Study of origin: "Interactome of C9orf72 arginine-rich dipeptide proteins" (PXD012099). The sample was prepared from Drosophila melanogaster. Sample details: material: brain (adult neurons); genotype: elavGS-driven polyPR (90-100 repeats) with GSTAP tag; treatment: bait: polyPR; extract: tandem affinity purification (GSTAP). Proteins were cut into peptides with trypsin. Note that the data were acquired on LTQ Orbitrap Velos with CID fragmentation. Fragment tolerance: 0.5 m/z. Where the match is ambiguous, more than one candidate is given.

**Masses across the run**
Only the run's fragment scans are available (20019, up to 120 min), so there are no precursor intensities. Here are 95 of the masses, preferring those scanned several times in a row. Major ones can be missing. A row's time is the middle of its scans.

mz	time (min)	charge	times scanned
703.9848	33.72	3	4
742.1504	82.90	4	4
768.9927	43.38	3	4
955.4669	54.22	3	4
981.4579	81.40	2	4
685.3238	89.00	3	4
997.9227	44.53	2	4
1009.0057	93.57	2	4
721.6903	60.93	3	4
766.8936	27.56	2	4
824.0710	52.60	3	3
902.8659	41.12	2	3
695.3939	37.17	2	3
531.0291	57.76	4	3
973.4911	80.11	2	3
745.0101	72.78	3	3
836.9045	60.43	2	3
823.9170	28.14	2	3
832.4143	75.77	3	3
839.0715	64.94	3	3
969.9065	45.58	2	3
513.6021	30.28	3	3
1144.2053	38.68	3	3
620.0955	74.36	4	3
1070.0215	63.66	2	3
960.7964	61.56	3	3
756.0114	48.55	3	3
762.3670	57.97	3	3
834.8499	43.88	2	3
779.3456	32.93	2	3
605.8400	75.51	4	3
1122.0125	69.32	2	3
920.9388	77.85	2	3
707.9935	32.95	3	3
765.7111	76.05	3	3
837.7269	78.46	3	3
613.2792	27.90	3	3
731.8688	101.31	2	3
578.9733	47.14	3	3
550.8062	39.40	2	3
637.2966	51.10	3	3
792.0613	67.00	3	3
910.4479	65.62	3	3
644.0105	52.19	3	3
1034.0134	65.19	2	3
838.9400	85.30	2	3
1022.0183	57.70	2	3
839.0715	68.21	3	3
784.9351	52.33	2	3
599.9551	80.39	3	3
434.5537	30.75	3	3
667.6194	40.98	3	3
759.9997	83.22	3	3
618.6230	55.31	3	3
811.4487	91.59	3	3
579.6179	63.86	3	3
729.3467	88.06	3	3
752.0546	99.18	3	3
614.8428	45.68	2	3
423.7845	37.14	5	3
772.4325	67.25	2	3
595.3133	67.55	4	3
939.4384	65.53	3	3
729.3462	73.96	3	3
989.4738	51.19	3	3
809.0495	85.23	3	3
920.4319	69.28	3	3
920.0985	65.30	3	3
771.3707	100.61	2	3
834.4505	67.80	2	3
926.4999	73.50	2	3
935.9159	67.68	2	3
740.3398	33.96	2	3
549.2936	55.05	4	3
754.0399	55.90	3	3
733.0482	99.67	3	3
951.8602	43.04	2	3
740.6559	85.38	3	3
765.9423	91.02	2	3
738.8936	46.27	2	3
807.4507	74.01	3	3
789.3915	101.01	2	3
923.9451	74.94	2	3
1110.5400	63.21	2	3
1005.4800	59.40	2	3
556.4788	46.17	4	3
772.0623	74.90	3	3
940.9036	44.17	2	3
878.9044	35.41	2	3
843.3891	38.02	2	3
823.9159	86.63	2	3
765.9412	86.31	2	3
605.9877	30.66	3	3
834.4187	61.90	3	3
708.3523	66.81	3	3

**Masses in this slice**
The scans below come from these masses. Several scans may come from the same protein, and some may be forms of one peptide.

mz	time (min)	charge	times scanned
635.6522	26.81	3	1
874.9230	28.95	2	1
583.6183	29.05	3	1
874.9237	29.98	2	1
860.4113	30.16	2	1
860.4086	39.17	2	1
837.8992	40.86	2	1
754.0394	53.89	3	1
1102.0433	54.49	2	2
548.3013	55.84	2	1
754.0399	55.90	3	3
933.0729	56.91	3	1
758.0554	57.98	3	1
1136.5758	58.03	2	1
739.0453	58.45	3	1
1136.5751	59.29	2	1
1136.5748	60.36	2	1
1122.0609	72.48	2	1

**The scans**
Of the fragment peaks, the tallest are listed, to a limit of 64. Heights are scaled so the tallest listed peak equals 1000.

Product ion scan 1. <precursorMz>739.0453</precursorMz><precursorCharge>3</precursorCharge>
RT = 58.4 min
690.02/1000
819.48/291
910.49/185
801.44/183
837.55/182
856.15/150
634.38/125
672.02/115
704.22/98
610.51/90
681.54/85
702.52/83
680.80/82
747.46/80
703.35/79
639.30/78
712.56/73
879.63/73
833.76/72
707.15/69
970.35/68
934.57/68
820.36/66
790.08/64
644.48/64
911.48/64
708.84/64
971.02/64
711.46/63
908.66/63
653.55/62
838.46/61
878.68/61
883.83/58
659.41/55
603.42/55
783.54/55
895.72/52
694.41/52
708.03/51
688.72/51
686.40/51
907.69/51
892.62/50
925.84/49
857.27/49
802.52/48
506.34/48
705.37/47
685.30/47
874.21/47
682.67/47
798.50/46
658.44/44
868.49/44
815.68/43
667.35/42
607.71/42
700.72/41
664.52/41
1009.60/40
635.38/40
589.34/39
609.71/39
Best match: TFVTTSTVPGSQVYIQETTR, probability 0.99
Protein: Paramyosin, long form (Prm, P35415)
Explained peaks: y4+ = 506.34; y5+ +Q = 634.38; y6+ +I = 747.46; y7+ +Y = 910.49; y8+ +V = 1009.60; y12++ = 690.02; b8+ = 837.55; b8-H2O+ = 819.48; y5+ isotope = 635.38; b8-H2O+ isotope = 820.36; b8+ isotope = 838.46; y7+ isotope = 911.48

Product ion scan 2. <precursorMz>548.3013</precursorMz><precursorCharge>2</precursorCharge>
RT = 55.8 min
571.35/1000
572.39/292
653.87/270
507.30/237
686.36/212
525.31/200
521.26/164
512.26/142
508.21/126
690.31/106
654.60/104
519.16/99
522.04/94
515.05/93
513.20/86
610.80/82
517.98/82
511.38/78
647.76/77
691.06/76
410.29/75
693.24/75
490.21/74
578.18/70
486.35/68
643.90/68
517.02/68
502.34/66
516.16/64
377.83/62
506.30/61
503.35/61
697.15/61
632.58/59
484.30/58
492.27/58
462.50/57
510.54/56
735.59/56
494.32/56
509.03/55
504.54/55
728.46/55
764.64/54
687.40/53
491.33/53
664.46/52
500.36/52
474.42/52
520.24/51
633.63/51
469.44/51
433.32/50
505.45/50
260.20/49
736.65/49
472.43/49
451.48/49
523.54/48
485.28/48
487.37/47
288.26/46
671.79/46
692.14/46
Best match: (-17.03)-QGLKDPWLR, probability 0.95
Protein: NADH dehydrogenase [ubiquinone] 1 beta subcomplex subunit 3 (ND-B12, Q9W2E8)
Explained peaks: y2+ +LR = 288.26; y3+ +W = 474.42; y4+ +P = 571.35; y5+ +D = 686.36; b4+ = 410.29; b5+ +D = 525.31; b5-H2O+ = 507.30; y4+ isotope = 572.39; y5+ isotope = 687.40

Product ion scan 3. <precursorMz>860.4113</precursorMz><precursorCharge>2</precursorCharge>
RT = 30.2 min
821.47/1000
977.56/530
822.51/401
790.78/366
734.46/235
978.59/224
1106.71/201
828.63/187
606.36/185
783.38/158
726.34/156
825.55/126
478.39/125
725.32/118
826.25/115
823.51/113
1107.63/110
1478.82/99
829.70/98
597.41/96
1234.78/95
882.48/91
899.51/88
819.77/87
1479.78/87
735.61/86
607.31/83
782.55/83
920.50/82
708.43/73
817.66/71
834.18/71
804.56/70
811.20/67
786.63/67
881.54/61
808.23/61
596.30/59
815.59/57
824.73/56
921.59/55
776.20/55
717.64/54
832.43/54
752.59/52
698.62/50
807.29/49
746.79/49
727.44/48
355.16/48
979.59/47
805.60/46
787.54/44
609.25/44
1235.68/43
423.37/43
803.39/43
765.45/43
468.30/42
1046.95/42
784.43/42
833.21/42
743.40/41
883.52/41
Best match: (+27.99)-QLSEQEGVSQQTTTR, probability 0.40
Protein: Paramyosin, long form (Prm, P35415), if the peptide is right
Explained peaks: y4+ = 478.39; y5+ +Q = 606.36; y6+ +Q = 734.46; y7+ +S = 821.47; y8+ +V = 920.50; y9+ +G = 977.56; y10+ +E = 1106.71; y11+ +Q = 1234.78; b6+ = 743.40; b8+ +GV = 899.51; y7-H2O+ = 803.39; y7-NH3+ = 804.56; b4-H2O+ = 468.30; b5-H2O+ = 596.30; b5-NH3+ = 597.41; b6-H2O+ = 725.32; b6-NH3+ = 726.34; b7-NH3+ = 783.38; b8-H2O+ = 881.54; b8-NH3+ = 882.48; y14++ or b7-H2O+ = 782.55; y5+ isotope = 607.31; b6-NH3+ isotope = 727.44; y6+ isotope = 735.61; b7-NH3+ isotope = 784.43; y7-NH3+ isotope = 805.60; y7+ isotope = 822.51; b8-NH3+ isotope = 883.52; y8+ isotope = 921.59; y9+ isotope = 978.59; y10+ isotope = 1107.63; y11+ isotope = 1235.68

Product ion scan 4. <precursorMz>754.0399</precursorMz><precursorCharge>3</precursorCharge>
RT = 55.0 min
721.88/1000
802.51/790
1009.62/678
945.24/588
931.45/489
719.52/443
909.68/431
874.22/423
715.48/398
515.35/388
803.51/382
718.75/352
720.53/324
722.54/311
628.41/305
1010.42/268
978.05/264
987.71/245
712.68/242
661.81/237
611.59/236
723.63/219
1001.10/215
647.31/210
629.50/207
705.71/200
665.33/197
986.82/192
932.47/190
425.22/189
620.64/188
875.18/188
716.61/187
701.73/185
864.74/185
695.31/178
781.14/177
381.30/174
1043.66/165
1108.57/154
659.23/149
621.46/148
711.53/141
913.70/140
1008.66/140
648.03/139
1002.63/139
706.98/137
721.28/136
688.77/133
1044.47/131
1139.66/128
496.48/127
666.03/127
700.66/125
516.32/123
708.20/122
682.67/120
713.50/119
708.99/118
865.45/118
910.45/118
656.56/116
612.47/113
Best match: ELEAAE(+57.02)DRADTAESSLNIIR, probability 0.60 / ELEAAED(+57.02)RADTAESSLNIIR, probability 0.10
These differ only in where the modification sits.
Protein: Paramyosin, long form (Prm, P35415), if the peptide is right
Explained peaks under the best match: y4+ = 515.35; y5+ +L = 628.41; y6+ +S = 715.48; y7+ +S = 802.51; y8+ +E = 931.45; y9+ +A = 1002.63; y14++ = 781.14; y15++ +E(+57.02) = 874.22; y16++ +A = 909.68; y17++ +A = 945.24; y18++ +E = 1009.62; b12++ = 665.33; b19++ = 1043.66; b4-H2O+ = 425.22; y4+ isotope = 516.32; y6+ isotope = 716.61; y7+ isotope = 803.51; y8+ isotope = 932.47

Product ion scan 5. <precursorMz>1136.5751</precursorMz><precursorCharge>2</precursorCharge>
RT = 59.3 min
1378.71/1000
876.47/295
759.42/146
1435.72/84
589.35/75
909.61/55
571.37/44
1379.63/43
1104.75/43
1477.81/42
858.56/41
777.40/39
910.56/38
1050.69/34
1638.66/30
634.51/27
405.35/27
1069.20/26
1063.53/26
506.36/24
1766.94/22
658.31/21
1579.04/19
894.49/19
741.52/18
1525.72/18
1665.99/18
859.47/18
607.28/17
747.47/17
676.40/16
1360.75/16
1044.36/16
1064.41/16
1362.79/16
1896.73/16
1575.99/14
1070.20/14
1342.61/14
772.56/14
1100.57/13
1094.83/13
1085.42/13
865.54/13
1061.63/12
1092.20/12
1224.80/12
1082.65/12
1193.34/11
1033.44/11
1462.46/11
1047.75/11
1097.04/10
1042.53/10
Compared with scan 1, this peptide measures about 57.02 Da heavier. Shared peaks include scan 1's y5+, y6+ and y7+.
Best match: (+57.02)-TFVTTSTVPGSQVYIQETTR, probability 0.65
Protein: Paramyosin, long form (Prm, P35415), if the peptide is right
Explained peaks: y5+ = 634.51; y6+ +I = 747.47; y7+ +Y = 910.56; y12+ = 1378.71; y13+ +V = 1477.81; b3+ +(+57.02)-TFV = 405.35; b13+ = 1362.79; b5-H2O+ = 589.35; b7-H2O+ = 777.40; b8-H2O+ = 876.47; y12+ isotope = 1379.63

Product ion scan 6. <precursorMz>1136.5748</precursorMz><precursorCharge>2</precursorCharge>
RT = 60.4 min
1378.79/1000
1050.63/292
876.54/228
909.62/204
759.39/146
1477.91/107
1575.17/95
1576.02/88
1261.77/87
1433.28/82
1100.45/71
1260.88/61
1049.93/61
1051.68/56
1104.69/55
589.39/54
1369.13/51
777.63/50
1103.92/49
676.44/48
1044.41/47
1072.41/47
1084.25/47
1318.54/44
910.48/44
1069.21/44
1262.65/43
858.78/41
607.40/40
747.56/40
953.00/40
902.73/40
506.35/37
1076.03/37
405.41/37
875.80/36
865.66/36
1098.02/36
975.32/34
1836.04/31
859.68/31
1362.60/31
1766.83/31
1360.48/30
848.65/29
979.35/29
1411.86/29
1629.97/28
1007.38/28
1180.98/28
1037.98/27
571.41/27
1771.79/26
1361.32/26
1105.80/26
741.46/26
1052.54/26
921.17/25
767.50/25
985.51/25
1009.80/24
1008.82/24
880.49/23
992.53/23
Best match: (+57.02)-TFVTTSTVPGSQVYIQETTR, probability 0.35
Protein: Paramyosin, long form (Prm, P35415), if the peptide is right
Explained peaks: y6+ = 747.56; y12+ = 1378.79; y13+ +V = 1477.91; b3+ +(+57.02)-TFV = 405.41; b5+ +TT = 607.40; b13+ = 1362.60; y8-NH3+ = 992.53; b5-H2O+ = 589.39; b6-H2O+ = 676.44; b7-H2O+ = 777.63; b8-H2O+ = 876.54; a7+ = 767.50

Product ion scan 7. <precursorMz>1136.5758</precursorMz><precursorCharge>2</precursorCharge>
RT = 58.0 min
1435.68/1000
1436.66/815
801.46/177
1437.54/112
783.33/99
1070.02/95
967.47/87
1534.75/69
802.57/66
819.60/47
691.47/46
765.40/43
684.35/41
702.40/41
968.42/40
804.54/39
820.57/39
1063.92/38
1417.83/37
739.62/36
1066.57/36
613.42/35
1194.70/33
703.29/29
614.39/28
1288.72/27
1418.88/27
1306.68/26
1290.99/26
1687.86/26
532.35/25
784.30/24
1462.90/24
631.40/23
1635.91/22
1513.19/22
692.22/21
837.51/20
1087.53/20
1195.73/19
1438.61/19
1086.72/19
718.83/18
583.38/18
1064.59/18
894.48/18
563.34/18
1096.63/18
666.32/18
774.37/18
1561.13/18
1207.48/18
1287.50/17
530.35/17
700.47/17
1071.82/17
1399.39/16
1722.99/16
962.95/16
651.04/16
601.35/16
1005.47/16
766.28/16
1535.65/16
Relative to scan 1, the neutral mass is about 57.02 Da heavier. Shared peaks include scan 1's b8+. Moved by the same mass: scan 1's y4+ to 563.34, y5+ to 691.47, y6+ to 804.54, y7+ to 967.47, y8+ to 1066.57.
Best match: TFVTTSTVPGSQVYIQE(+57.02)TTR, probability 0.70
Protein: Paramyosin, long form (Prm, P35415), if the peptide is right
Explained peaks: y4+ = 563.34; y5+ +Q = 691.47; y6+ +I = 804.54; y7+ +Y = 967.47; y8+ +V = 1066.57; y9+ +Q = 1194.70; y12+ +PGS = 1435.68; y13+ +V = 1534.75; y14+ +T = 1635.91; b8+ = 837.51; y12-H2O+ = 1417.83; b5-H2O+ = 532.35; b8-H2O+ = 819.60; b13-NH3+ = 1288.72; y7+ isotope = 968.42; y9+ isotope = 1195.73; y12-H2O+ isotope = 1418.88; y12+ isotope = 1436.66; y13+ isotope = 1535.65

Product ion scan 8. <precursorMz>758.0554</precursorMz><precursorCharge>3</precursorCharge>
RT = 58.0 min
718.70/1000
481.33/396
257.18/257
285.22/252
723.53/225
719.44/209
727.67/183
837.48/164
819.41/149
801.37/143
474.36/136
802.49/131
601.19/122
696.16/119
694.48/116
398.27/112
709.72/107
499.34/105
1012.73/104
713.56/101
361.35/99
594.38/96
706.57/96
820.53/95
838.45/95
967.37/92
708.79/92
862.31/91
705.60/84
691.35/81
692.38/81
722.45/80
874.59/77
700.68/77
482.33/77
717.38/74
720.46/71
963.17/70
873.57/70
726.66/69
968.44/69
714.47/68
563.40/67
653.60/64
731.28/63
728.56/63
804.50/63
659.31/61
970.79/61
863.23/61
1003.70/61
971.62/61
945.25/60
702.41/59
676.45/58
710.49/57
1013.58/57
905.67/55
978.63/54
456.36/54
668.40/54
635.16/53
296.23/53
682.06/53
Best match: TFVTTSTVPGSQVYIQE(+57.02)TTR, probability 0.35
Protein: Paramyosin, long form (Prm, P35415), if the peptide is right
Explained peaks: y4+ = 563.40; y5+ +Q = 691.35; y6+ +I = 804.50; y7+ +Y = 967.37; y12++ = 718.70; y15++ +STV = 862.31; y17++ +TT = 963.17; y18++ +V = 1012.73; b8+ = 837.48; b8-H2O+ = 819.41; b8-H2O+ isotope = 820.53; b8+ isotope = 838.45; y7+ isotope = 968.44

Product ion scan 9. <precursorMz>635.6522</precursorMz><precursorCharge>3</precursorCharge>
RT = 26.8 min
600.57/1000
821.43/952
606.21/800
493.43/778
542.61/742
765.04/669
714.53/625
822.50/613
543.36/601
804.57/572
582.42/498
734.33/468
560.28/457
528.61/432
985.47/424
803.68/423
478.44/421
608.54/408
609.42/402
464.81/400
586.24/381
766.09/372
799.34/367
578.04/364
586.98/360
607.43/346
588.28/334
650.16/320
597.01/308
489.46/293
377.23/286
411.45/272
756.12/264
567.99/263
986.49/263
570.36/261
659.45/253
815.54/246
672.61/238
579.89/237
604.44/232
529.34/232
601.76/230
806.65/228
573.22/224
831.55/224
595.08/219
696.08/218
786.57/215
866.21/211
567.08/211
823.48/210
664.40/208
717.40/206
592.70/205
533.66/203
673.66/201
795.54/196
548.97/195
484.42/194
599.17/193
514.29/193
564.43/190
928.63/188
Best match: RQLSE(+57.02)QEGVSQQTTTR, probability 0.45 / RQLSEQE(+57.02)GVSQQTTTR, probability 0.15 / (+57.02)-RQLSEQEGVSQQTTTR, probability 0.10
These differ only in where the modification sits.
Protein: Paramyosin, long form (Prm, P35415), if the peptide is right
Explained peaks under the best match: y3+ +TTR = 377.23; y5+ +QT = 606.21; y6+ +Q = 734.33; y7+ +S = 821.43; y9++ +GV = 489.46; b6+ = 799.34; b7++ +E = 464.81; b8+ +G = 985.47; b8++ = 493.43; b9++ +V = 542.61; b10++ +S = 586.24; b11++ +Q = 650.16; b12++ +Q = 714.53; b13++ +T = 765.04; b14++ +T = 815.54; y7+ isotope = 822.50; b8+ isotope = 986.49

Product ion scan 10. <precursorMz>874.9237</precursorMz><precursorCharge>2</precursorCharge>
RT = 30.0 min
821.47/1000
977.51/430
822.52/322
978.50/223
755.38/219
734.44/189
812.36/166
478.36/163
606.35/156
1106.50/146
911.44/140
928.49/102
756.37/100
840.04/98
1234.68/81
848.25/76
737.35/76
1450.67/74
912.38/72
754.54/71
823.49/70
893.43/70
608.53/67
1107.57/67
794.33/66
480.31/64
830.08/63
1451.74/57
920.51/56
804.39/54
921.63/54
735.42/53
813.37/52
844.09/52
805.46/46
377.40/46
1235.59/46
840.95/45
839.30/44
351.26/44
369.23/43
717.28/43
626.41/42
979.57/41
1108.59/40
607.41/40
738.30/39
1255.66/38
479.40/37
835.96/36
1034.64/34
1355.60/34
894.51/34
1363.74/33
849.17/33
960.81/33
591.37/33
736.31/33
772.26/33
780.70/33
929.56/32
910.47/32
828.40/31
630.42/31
Best match: (+57.02)-QLSEQEGVSQQTTTR, probability 0.50
Protein: Paramyosin, long form (Prm, P35415), if the peptide is right
Explained peaks: y3+ +TTR = 377.40; y4+ +T = 478.36; y5+ +Q = 606.35; y6+ +Q = 734.44; y7+ +S = 821.47; y8+ +V = 920.51; y9+ +G = 977.51; y10+ +E = 1106.50; y11+ +Q = 1234.68; y12+ +E = 1363.74; y13+ +S = 1450.67; b6+ = 772.26; b8+ +GV = 928.49; y7-NH3+ = 804.39; b3-NH3+ = 369.23; b5-NH3+ = 626.41; b6-NH3+ = 755.38; b7-NH3+ = 812.36; b8-H2O+ = 910.47; b8-NH3+ = 911.44; b12-NH3+ = 1355.60; y4+ isotope = 479.40; y5+ isotope = 607.41; y6+ isotope = 735.42; b6-NH3+ isotope = 756.37; b7-NH3+ isotope = 813.37; y7+ isotope = 822.52; b8-NH3+ isotope = 912.38; b8+ isotope = 929.56; y9+ isotope = 978.50; y10+ isotope = 1107.57; y11+ isotope = 1235.59; y13+ isotope = 1451.74

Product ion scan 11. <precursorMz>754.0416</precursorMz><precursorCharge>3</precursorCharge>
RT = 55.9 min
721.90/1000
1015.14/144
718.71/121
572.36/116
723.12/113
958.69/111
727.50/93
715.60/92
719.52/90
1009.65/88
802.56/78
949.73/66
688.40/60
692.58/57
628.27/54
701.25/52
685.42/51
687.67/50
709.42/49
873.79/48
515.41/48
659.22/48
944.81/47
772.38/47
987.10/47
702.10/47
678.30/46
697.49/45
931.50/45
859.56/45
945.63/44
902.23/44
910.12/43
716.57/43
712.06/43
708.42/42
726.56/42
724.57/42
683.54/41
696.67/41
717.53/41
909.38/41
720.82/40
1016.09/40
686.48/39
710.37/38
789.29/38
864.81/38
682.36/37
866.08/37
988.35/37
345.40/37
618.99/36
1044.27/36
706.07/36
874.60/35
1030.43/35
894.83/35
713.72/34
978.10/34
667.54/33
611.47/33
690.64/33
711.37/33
Best match: no reliable match

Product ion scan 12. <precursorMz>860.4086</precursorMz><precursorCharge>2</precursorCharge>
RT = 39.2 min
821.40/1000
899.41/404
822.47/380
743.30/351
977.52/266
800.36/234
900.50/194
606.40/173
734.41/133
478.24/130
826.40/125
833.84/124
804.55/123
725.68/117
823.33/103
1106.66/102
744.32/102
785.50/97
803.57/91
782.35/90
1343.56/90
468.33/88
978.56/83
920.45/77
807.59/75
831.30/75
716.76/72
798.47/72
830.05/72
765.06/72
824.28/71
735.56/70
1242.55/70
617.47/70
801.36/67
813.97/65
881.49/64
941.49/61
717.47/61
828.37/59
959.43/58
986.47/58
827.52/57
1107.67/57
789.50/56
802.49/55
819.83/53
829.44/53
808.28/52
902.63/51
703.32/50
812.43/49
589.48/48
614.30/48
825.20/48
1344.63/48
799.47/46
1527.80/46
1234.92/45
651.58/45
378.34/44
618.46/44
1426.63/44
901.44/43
Best match: (+27.99)-QLSEQEGVSQQTTTR, probability 0.90
Protein: Paramyosin, long form (Prm, P35415)
Explained peaks: y4+ = 478.24; y5+ +Q = 606.40; y6+ +Q = 734.41; y7+ +S = 821.40; y8+ +V = 920.45; y9+ +G = 977.52; y10+ +E = 1106.66; b5+ = 614.30; b6+ +E = 743.30; b7+ +G = 800.36; b8+ +V = 899.41; b9+ +S = 986.47; b11+ +QQ = 1242.55; b12+ +T = 1343.56; y9-H2O+ = 959.43; b4-H2O+ = 468.33; b8-H2O+ = 881.49; b13-H2O+ = 1426.63; b14-H2O+ = 1527.80; b7-H2O+ or y14++ = 782.35; y6+ isotope = 735.56; b6+ isotope = 744.32; b7+ isotope = 801.36; y7+ isotope = 822.47; b8+ isotope = 900.50; y9+ isotope = 978.56; y10+ isotope = 1107.67; b12+ isotope = 1344.63

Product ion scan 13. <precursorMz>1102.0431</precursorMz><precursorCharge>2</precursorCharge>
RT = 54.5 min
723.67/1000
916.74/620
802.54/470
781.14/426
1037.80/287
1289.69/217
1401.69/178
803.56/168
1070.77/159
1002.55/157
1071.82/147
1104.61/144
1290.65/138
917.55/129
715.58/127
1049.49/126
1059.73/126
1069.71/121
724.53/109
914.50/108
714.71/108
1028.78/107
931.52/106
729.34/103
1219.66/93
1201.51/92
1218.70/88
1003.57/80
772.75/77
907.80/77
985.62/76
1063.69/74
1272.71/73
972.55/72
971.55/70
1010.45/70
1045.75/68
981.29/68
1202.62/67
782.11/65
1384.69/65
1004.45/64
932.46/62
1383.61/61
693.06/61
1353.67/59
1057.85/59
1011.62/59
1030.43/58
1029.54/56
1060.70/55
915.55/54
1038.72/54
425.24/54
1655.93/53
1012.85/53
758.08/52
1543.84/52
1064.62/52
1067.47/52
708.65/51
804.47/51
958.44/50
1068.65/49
Best match: ELEAAEDRADTAESSLNIIR, probability 0.98
Protein: Paramyosin, long form (Prm, P35415)
Explained peaks: y6+ = 715.58; y7+ +S = 802.54; y8+ +E = 931.52; y9+ +A = 1002.55; y11+ +DT = 1218.70; y12+ +A = 1289.69; y13++ +R = 723.67; y14++ +D = 781.14; y17++ +AAE = 916.74; y19++ +LE = 1037.80; b8+ = 914.50; b11+ +ADT = 1201.51; b13+ +AE = 1401.69; y14-NH3+ = 1543.84; y19-H2O++ = 1028.78; b4-H2O+ = 425.24; b13-H2O+ = 1383.61; b13-NH3+ = 1384.69; y7+ isotope = 803.56; b8+ isotope = 915.55; y8+ isotope = 932.46; y9+ isotope = 1003.57; b11+ isotope = 1202.62; y12+ isotope = 1290.65

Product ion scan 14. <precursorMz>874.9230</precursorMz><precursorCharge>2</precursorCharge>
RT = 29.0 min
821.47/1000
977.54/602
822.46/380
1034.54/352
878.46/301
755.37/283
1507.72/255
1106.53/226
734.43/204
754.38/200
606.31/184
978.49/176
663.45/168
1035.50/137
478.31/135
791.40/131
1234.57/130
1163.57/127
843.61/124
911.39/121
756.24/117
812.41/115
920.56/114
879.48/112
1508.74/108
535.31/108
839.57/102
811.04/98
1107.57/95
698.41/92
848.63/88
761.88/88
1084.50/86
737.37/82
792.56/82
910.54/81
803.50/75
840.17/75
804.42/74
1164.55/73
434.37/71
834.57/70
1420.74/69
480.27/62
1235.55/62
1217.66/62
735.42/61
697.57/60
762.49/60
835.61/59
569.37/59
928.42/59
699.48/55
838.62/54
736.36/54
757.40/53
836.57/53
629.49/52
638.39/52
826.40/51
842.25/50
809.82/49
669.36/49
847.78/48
Against scan 12, the neutral mass is about 29.03 Da heavier. Shared peaks include scan 12's y4+, y5+, y6+, y7+, y8+, y9+ and y10+. Shifted by that mass: scan 12's b8+ to 928.42.
Best match: QLSE(+57.02)QEGVSQQTTTR, probability 0.60 / QLSEQE(+57.02)GVSQQTTTR, probability 0.15
These differ only in where the modification sits.
Protein: Paramyosin, long form (Prm, P35415), if the peptide is right
Explained peaks under the best match: y4+ = 478.31; y5+ +Q = 606.31; y6+ +Q = 734.43; y7+ +S = 821.47; y8+ +V = 920.56; y9+ +G = 977.54; y10+ +E = 1106.53; y11+ +Q = 1234.57; y12+ +E(+57.02) = 1420.74; y13+ +S = 1507.72; y14++ +L = 811.04; b8+ = 928.42; y7-H2O+ = 803.50; y9-H2O++ = 480.27; y11-NH3+ = 1217.66; b6-H2O+ = 754.38; b6-NH3+ = 755.37; b7-NH3+ = 812.41; b8-H2O+ = 910.54; b8-NH3+ = 911.39; y6+ isotope = 735.42; b6-NH3+ isotope = 756.24; y7+ isotope = 822.46; y9+ isotope = 978.49; y10+ isotope = 1107.57; y11+ isotope = 1235.55; y13+ isotope = 1508.74

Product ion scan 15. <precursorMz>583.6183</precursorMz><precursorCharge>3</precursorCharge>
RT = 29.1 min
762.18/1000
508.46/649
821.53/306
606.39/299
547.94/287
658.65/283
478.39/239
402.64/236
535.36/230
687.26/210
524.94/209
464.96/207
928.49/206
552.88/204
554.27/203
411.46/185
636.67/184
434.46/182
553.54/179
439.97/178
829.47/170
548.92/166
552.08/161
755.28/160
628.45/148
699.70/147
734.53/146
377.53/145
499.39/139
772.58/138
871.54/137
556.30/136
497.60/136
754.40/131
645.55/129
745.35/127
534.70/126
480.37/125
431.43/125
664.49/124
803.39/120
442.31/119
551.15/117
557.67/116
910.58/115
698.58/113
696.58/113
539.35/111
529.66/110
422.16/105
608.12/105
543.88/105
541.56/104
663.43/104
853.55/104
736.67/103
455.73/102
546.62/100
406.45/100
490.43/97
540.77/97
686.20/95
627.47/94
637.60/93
Best match: (+57.02)-QLSEQEGVSQQTTTR, probability 0.35 / QLSE(+57.02)QEGVSQQTTTR, probability 0.20 / QLSEQE(+57.02)GVSQQTTTR, probability 0.15
These differ only in where the modification sits.
Protein: Paramyosin, long form (Prm, P35415), if the peptide is right
Explained peaks under the best match: y4+ = 478.39; y5+ +Q = 606.39; y6+ +Q = 734.53; y7+ +S = 821.53; y7++ = 411.46; b7+ = 829.47; b8+ +V = 928.49; b8++ = 464.96; b9++ +S = 508.46; b6-H2O+ = 754.40

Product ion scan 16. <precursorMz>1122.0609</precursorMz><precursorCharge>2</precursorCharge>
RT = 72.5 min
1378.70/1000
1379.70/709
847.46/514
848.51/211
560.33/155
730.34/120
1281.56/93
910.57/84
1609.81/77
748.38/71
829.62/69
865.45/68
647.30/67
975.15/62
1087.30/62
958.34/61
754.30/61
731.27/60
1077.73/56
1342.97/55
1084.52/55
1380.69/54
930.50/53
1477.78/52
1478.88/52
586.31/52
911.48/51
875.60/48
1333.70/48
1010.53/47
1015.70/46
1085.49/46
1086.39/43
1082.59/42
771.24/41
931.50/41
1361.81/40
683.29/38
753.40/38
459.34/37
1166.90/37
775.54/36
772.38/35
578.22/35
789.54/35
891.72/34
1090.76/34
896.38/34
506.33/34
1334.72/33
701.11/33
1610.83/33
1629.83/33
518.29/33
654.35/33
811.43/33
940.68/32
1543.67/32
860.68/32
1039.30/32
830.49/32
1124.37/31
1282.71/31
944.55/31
Best match: (+27.99)-TFVTTSTVPGSQVYIQETTR, probability 0.40
Protein: Paramyosin, long form (Prm, P35415), if the peptide is right
Explained peaks: y4+ = 506.33; y7+ +YIQ = 910.57; y11+ = 1281.56; y12+ +P = 1378.70; y13+ +V = 1477.78; b5+ = 578.22; b8+ +STV = 865.45; b13+ = 1333.70; b15+ +YI = 1609.81; b4-H2O+ = 459.34; b5-H2O+ = 560.33; b6-H2O+ = 647.30; b7-H2O+ = 748.38; b8-H2O+ = 847.46; b9-H2O+ = 944.55; y6-NH3+ or y13-H2O++ = 730.34; b8-H2O+ isotope = 848.51; y7+ isotope = 911.48; y11+ isotope = 1282.71; b13+ isotope = 1334.72; y12+ isotope = 1379.70; b15+ isotope = 1610.83

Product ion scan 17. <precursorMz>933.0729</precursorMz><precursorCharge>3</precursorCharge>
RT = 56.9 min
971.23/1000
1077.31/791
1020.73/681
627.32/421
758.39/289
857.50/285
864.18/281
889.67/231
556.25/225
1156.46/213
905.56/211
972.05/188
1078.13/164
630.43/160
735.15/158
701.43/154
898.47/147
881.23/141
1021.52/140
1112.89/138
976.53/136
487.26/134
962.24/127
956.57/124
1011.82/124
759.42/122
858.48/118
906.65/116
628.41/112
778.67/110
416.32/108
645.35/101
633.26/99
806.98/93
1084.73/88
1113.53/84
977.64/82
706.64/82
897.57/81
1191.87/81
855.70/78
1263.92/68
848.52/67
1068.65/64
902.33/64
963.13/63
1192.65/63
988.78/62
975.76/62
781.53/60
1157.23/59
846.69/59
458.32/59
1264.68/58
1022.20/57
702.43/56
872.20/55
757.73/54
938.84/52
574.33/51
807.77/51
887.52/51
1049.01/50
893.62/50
Best match: CDEEVAALVVDNGSGMCKAGFAGDDAPR, probability 0.65
Protein: Actin-5C (Act5C, P10987) (or a close relative), if the peptide is right
Explained peaks: y4+ = 458.32; y6+ +GD = 630.43; y7+ +A = 701.43; y8+ +F = 848.52; y9+ +G = 905.56; y10+ +A = 976.53; b21++ = 1049.01; b22++ +A = 1084.73; b26++ = 1263.92; y5-NH3+ = 556.25; y9-H2O+ = 887.52; y7+ isotope = 702.43; y9+ isotope = 906.65; y10+ isotope = 977.64

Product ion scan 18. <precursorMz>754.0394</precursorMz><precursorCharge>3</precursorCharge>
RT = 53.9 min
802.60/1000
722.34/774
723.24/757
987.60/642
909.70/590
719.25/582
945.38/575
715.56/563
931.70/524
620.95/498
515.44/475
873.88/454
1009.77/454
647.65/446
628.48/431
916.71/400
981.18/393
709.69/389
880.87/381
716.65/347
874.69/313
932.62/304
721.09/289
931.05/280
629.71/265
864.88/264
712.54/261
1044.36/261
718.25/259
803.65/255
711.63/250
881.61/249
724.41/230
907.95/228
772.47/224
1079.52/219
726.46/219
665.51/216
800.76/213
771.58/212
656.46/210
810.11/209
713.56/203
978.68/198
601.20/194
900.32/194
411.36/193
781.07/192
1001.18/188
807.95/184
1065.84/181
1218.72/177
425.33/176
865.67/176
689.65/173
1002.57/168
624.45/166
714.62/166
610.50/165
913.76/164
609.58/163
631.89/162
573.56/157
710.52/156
Against scan 13, the neutral mass is about 57.02 Da heavier. Shared peaks include that scan's y6+, y7+, y8+, y9+, y11+ and y14++. Moved by the same mass, divided by the ion's charge: that scan's y17++ to 945.38.
Best match: ELEAAE(+57.02)DRADTAESSLNIIR, probability 0.50 / ELEAAED(+57.02)RADTAESSLNIIR, probability 0.10 / ELE(+57.02)AAEDRADTAESSLNIIR, probability 0.05
These differ only in where the modification sits.
Protein: Paramyosin, long form (Prm, P35415), if the peptide is right
Explained peaks under the best match: y4+ = 515.44; y5+ +L = 628.48; y6+ +S = 715.56; y7+ +S = 802.60; y8+ +E = 931.70; y9+ +A = 1002.57; y11+ +DT = 1218.72; y14++ +DRA = 781.07; y16++ +AE(+57.02) = 909.70; y17++ +A = 945.38; y18++ +E = 1009.77; b12++ = 665.51; b4-H2O+ = 425.33; b12-H2O++ = 656.46; b13-H2O++ = 721.09; b15-H2O++ = 807.95; y15++ or b16++ = 873.88; y7+ isotope = 803.65; y8+ isotope = 932.62

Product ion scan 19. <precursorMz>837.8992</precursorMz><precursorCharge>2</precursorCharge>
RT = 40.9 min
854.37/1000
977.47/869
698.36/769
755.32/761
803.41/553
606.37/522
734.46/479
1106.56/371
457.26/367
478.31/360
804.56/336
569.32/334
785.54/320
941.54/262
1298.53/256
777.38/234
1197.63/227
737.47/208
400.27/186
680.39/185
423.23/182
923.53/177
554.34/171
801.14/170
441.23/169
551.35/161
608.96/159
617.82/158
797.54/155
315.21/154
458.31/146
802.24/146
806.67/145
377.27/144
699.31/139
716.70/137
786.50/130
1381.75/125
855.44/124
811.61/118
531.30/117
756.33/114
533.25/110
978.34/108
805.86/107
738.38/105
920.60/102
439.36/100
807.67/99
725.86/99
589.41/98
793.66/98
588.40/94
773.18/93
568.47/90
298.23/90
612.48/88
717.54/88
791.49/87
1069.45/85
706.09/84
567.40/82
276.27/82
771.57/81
Against scan 12, this peptide measures about 45.02 Da lighter. Recurring here: that scan's y4+, y5+, y6+, y8+, y9+ and y10+. Moved by the same mass: that scan's b5+ to 569.32, b6+ to 698.36, b7+ to 755.32, b8+ to 854.37, b9+ to 941.54.
Best match: (-17.03)-QLSEQEGVSQQTTTR, probability 0.99
Protein: Paramyosin, long form (Prm, P35415)
Explained peaks: y2+ +TR = 276.27; y3+ +T = 377.27; y4+ +T = 478.31; y5+ +Q = 606.37; y6+ +Q = 734.46; y8+ +VS = 920.60; y9+ +G = 977.47; y10+ +E = 1106.56; y11++ +Q = 617.82; y13++ +SE = 725.86; b4+ = 441.23; b5+ +Q = 569.32; b6+ +E = 698.36; b7+ +G = 755.32; b8+ +V = 854.37; b9+ +S = 941.54; b10+ +Q = 1069.45; b11+ +Q = 1197.63; b12+ +T = 1298.53; y5-H2O+ = 588.40; b4-H2O+ = 423.23; b5-H2O+ = 551.35; b6-H2O+ = 680.39; b9-H2O+ = 923.53; b13-H2O+ = 1381.75; b6+ isotope = 699.31; b7+ isotope = 756.33; b8+ isotope = 855.44; y9+ isotope = 978.34

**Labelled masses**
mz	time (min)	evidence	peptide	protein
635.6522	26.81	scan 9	RQLSE(+57.02)QEGVSQQTTTR (only a guess)	Prm, if the peptide is right
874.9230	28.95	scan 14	QLSE(+57.02)QEGVSQQTTTR (uncertain)	Prm, if the peptide is right
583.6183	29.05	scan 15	(+57.02)-QLSEQEGVSQQTTTR (only a guess)	Prm, if the peptide is right
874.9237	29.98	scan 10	(+57.02)-QLSEQEGVSQQTTTR (uncertain)	Prm, if the peptide is right
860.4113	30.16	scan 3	(+27.99)-QLSEQEGVSQQTTTR (only a guess)	Prm, if the peptide is right
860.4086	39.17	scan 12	(+27.99)-QLSEQEGVSQQTTTR	Prm
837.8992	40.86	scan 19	(-17.03)-QLSEQEGVSQQTTTR	Prm
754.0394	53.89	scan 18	ELEAAE(+57.02)DRADTAESSLNIIR (uncertain)	Prm, if the peptide is right
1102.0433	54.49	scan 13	ELEAAEDRADTAESSLNIIR	Prm
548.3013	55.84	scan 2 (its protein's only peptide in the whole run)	(-17.03)-QGLKDPWLR	ND-B12 (rests on one peptide)
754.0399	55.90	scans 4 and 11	ELEAAE(+57.02)DRADTAESSLNIIR (uncertain)	Prm, if the peptide is right
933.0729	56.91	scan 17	CDEEVAALVVDNGSGMCKAGFAGDDAPR (uncertain)	Act5C (or a close relative), if the peptide is right
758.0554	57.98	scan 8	TFVTTSTVPGSQVYIQE(+57.02)TTR (only a guess)	Prm, if the peptide is right
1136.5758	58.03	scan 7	TFVTTSTVPGSQVYIQE(+57.02)TTR (uncertain)	Prm, if the peptide is right
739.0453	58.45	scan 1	TFVTTSTVPGSQVYIQETTR	Prm
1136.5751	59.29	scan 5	(+57.02)-TFVTTSTVPGSQVYIQETTR (uncertain)	Prm, if the peptide is right
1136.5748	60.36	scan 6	(+57.02)-TFVTTSTVPGSQVYIQETTR (only a guess)	Prm, if the peptide is right
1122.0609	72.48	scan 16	(+27.99)-TFVTTSTVPGSQVYIQETTR (only a guess)	Prm, if the peptide is right

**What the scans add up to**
- Scans 1, 12, 13 and 19: 3 peptides of Paramyosin, long form (Prm, P35415). These scans cover residues 811-825, 832-851 and 856-875 of its 879 residues. Scans 3, 4, 5, 6, 7, 8, 9, 10, 14, 15, 16 and 18 may belong here too.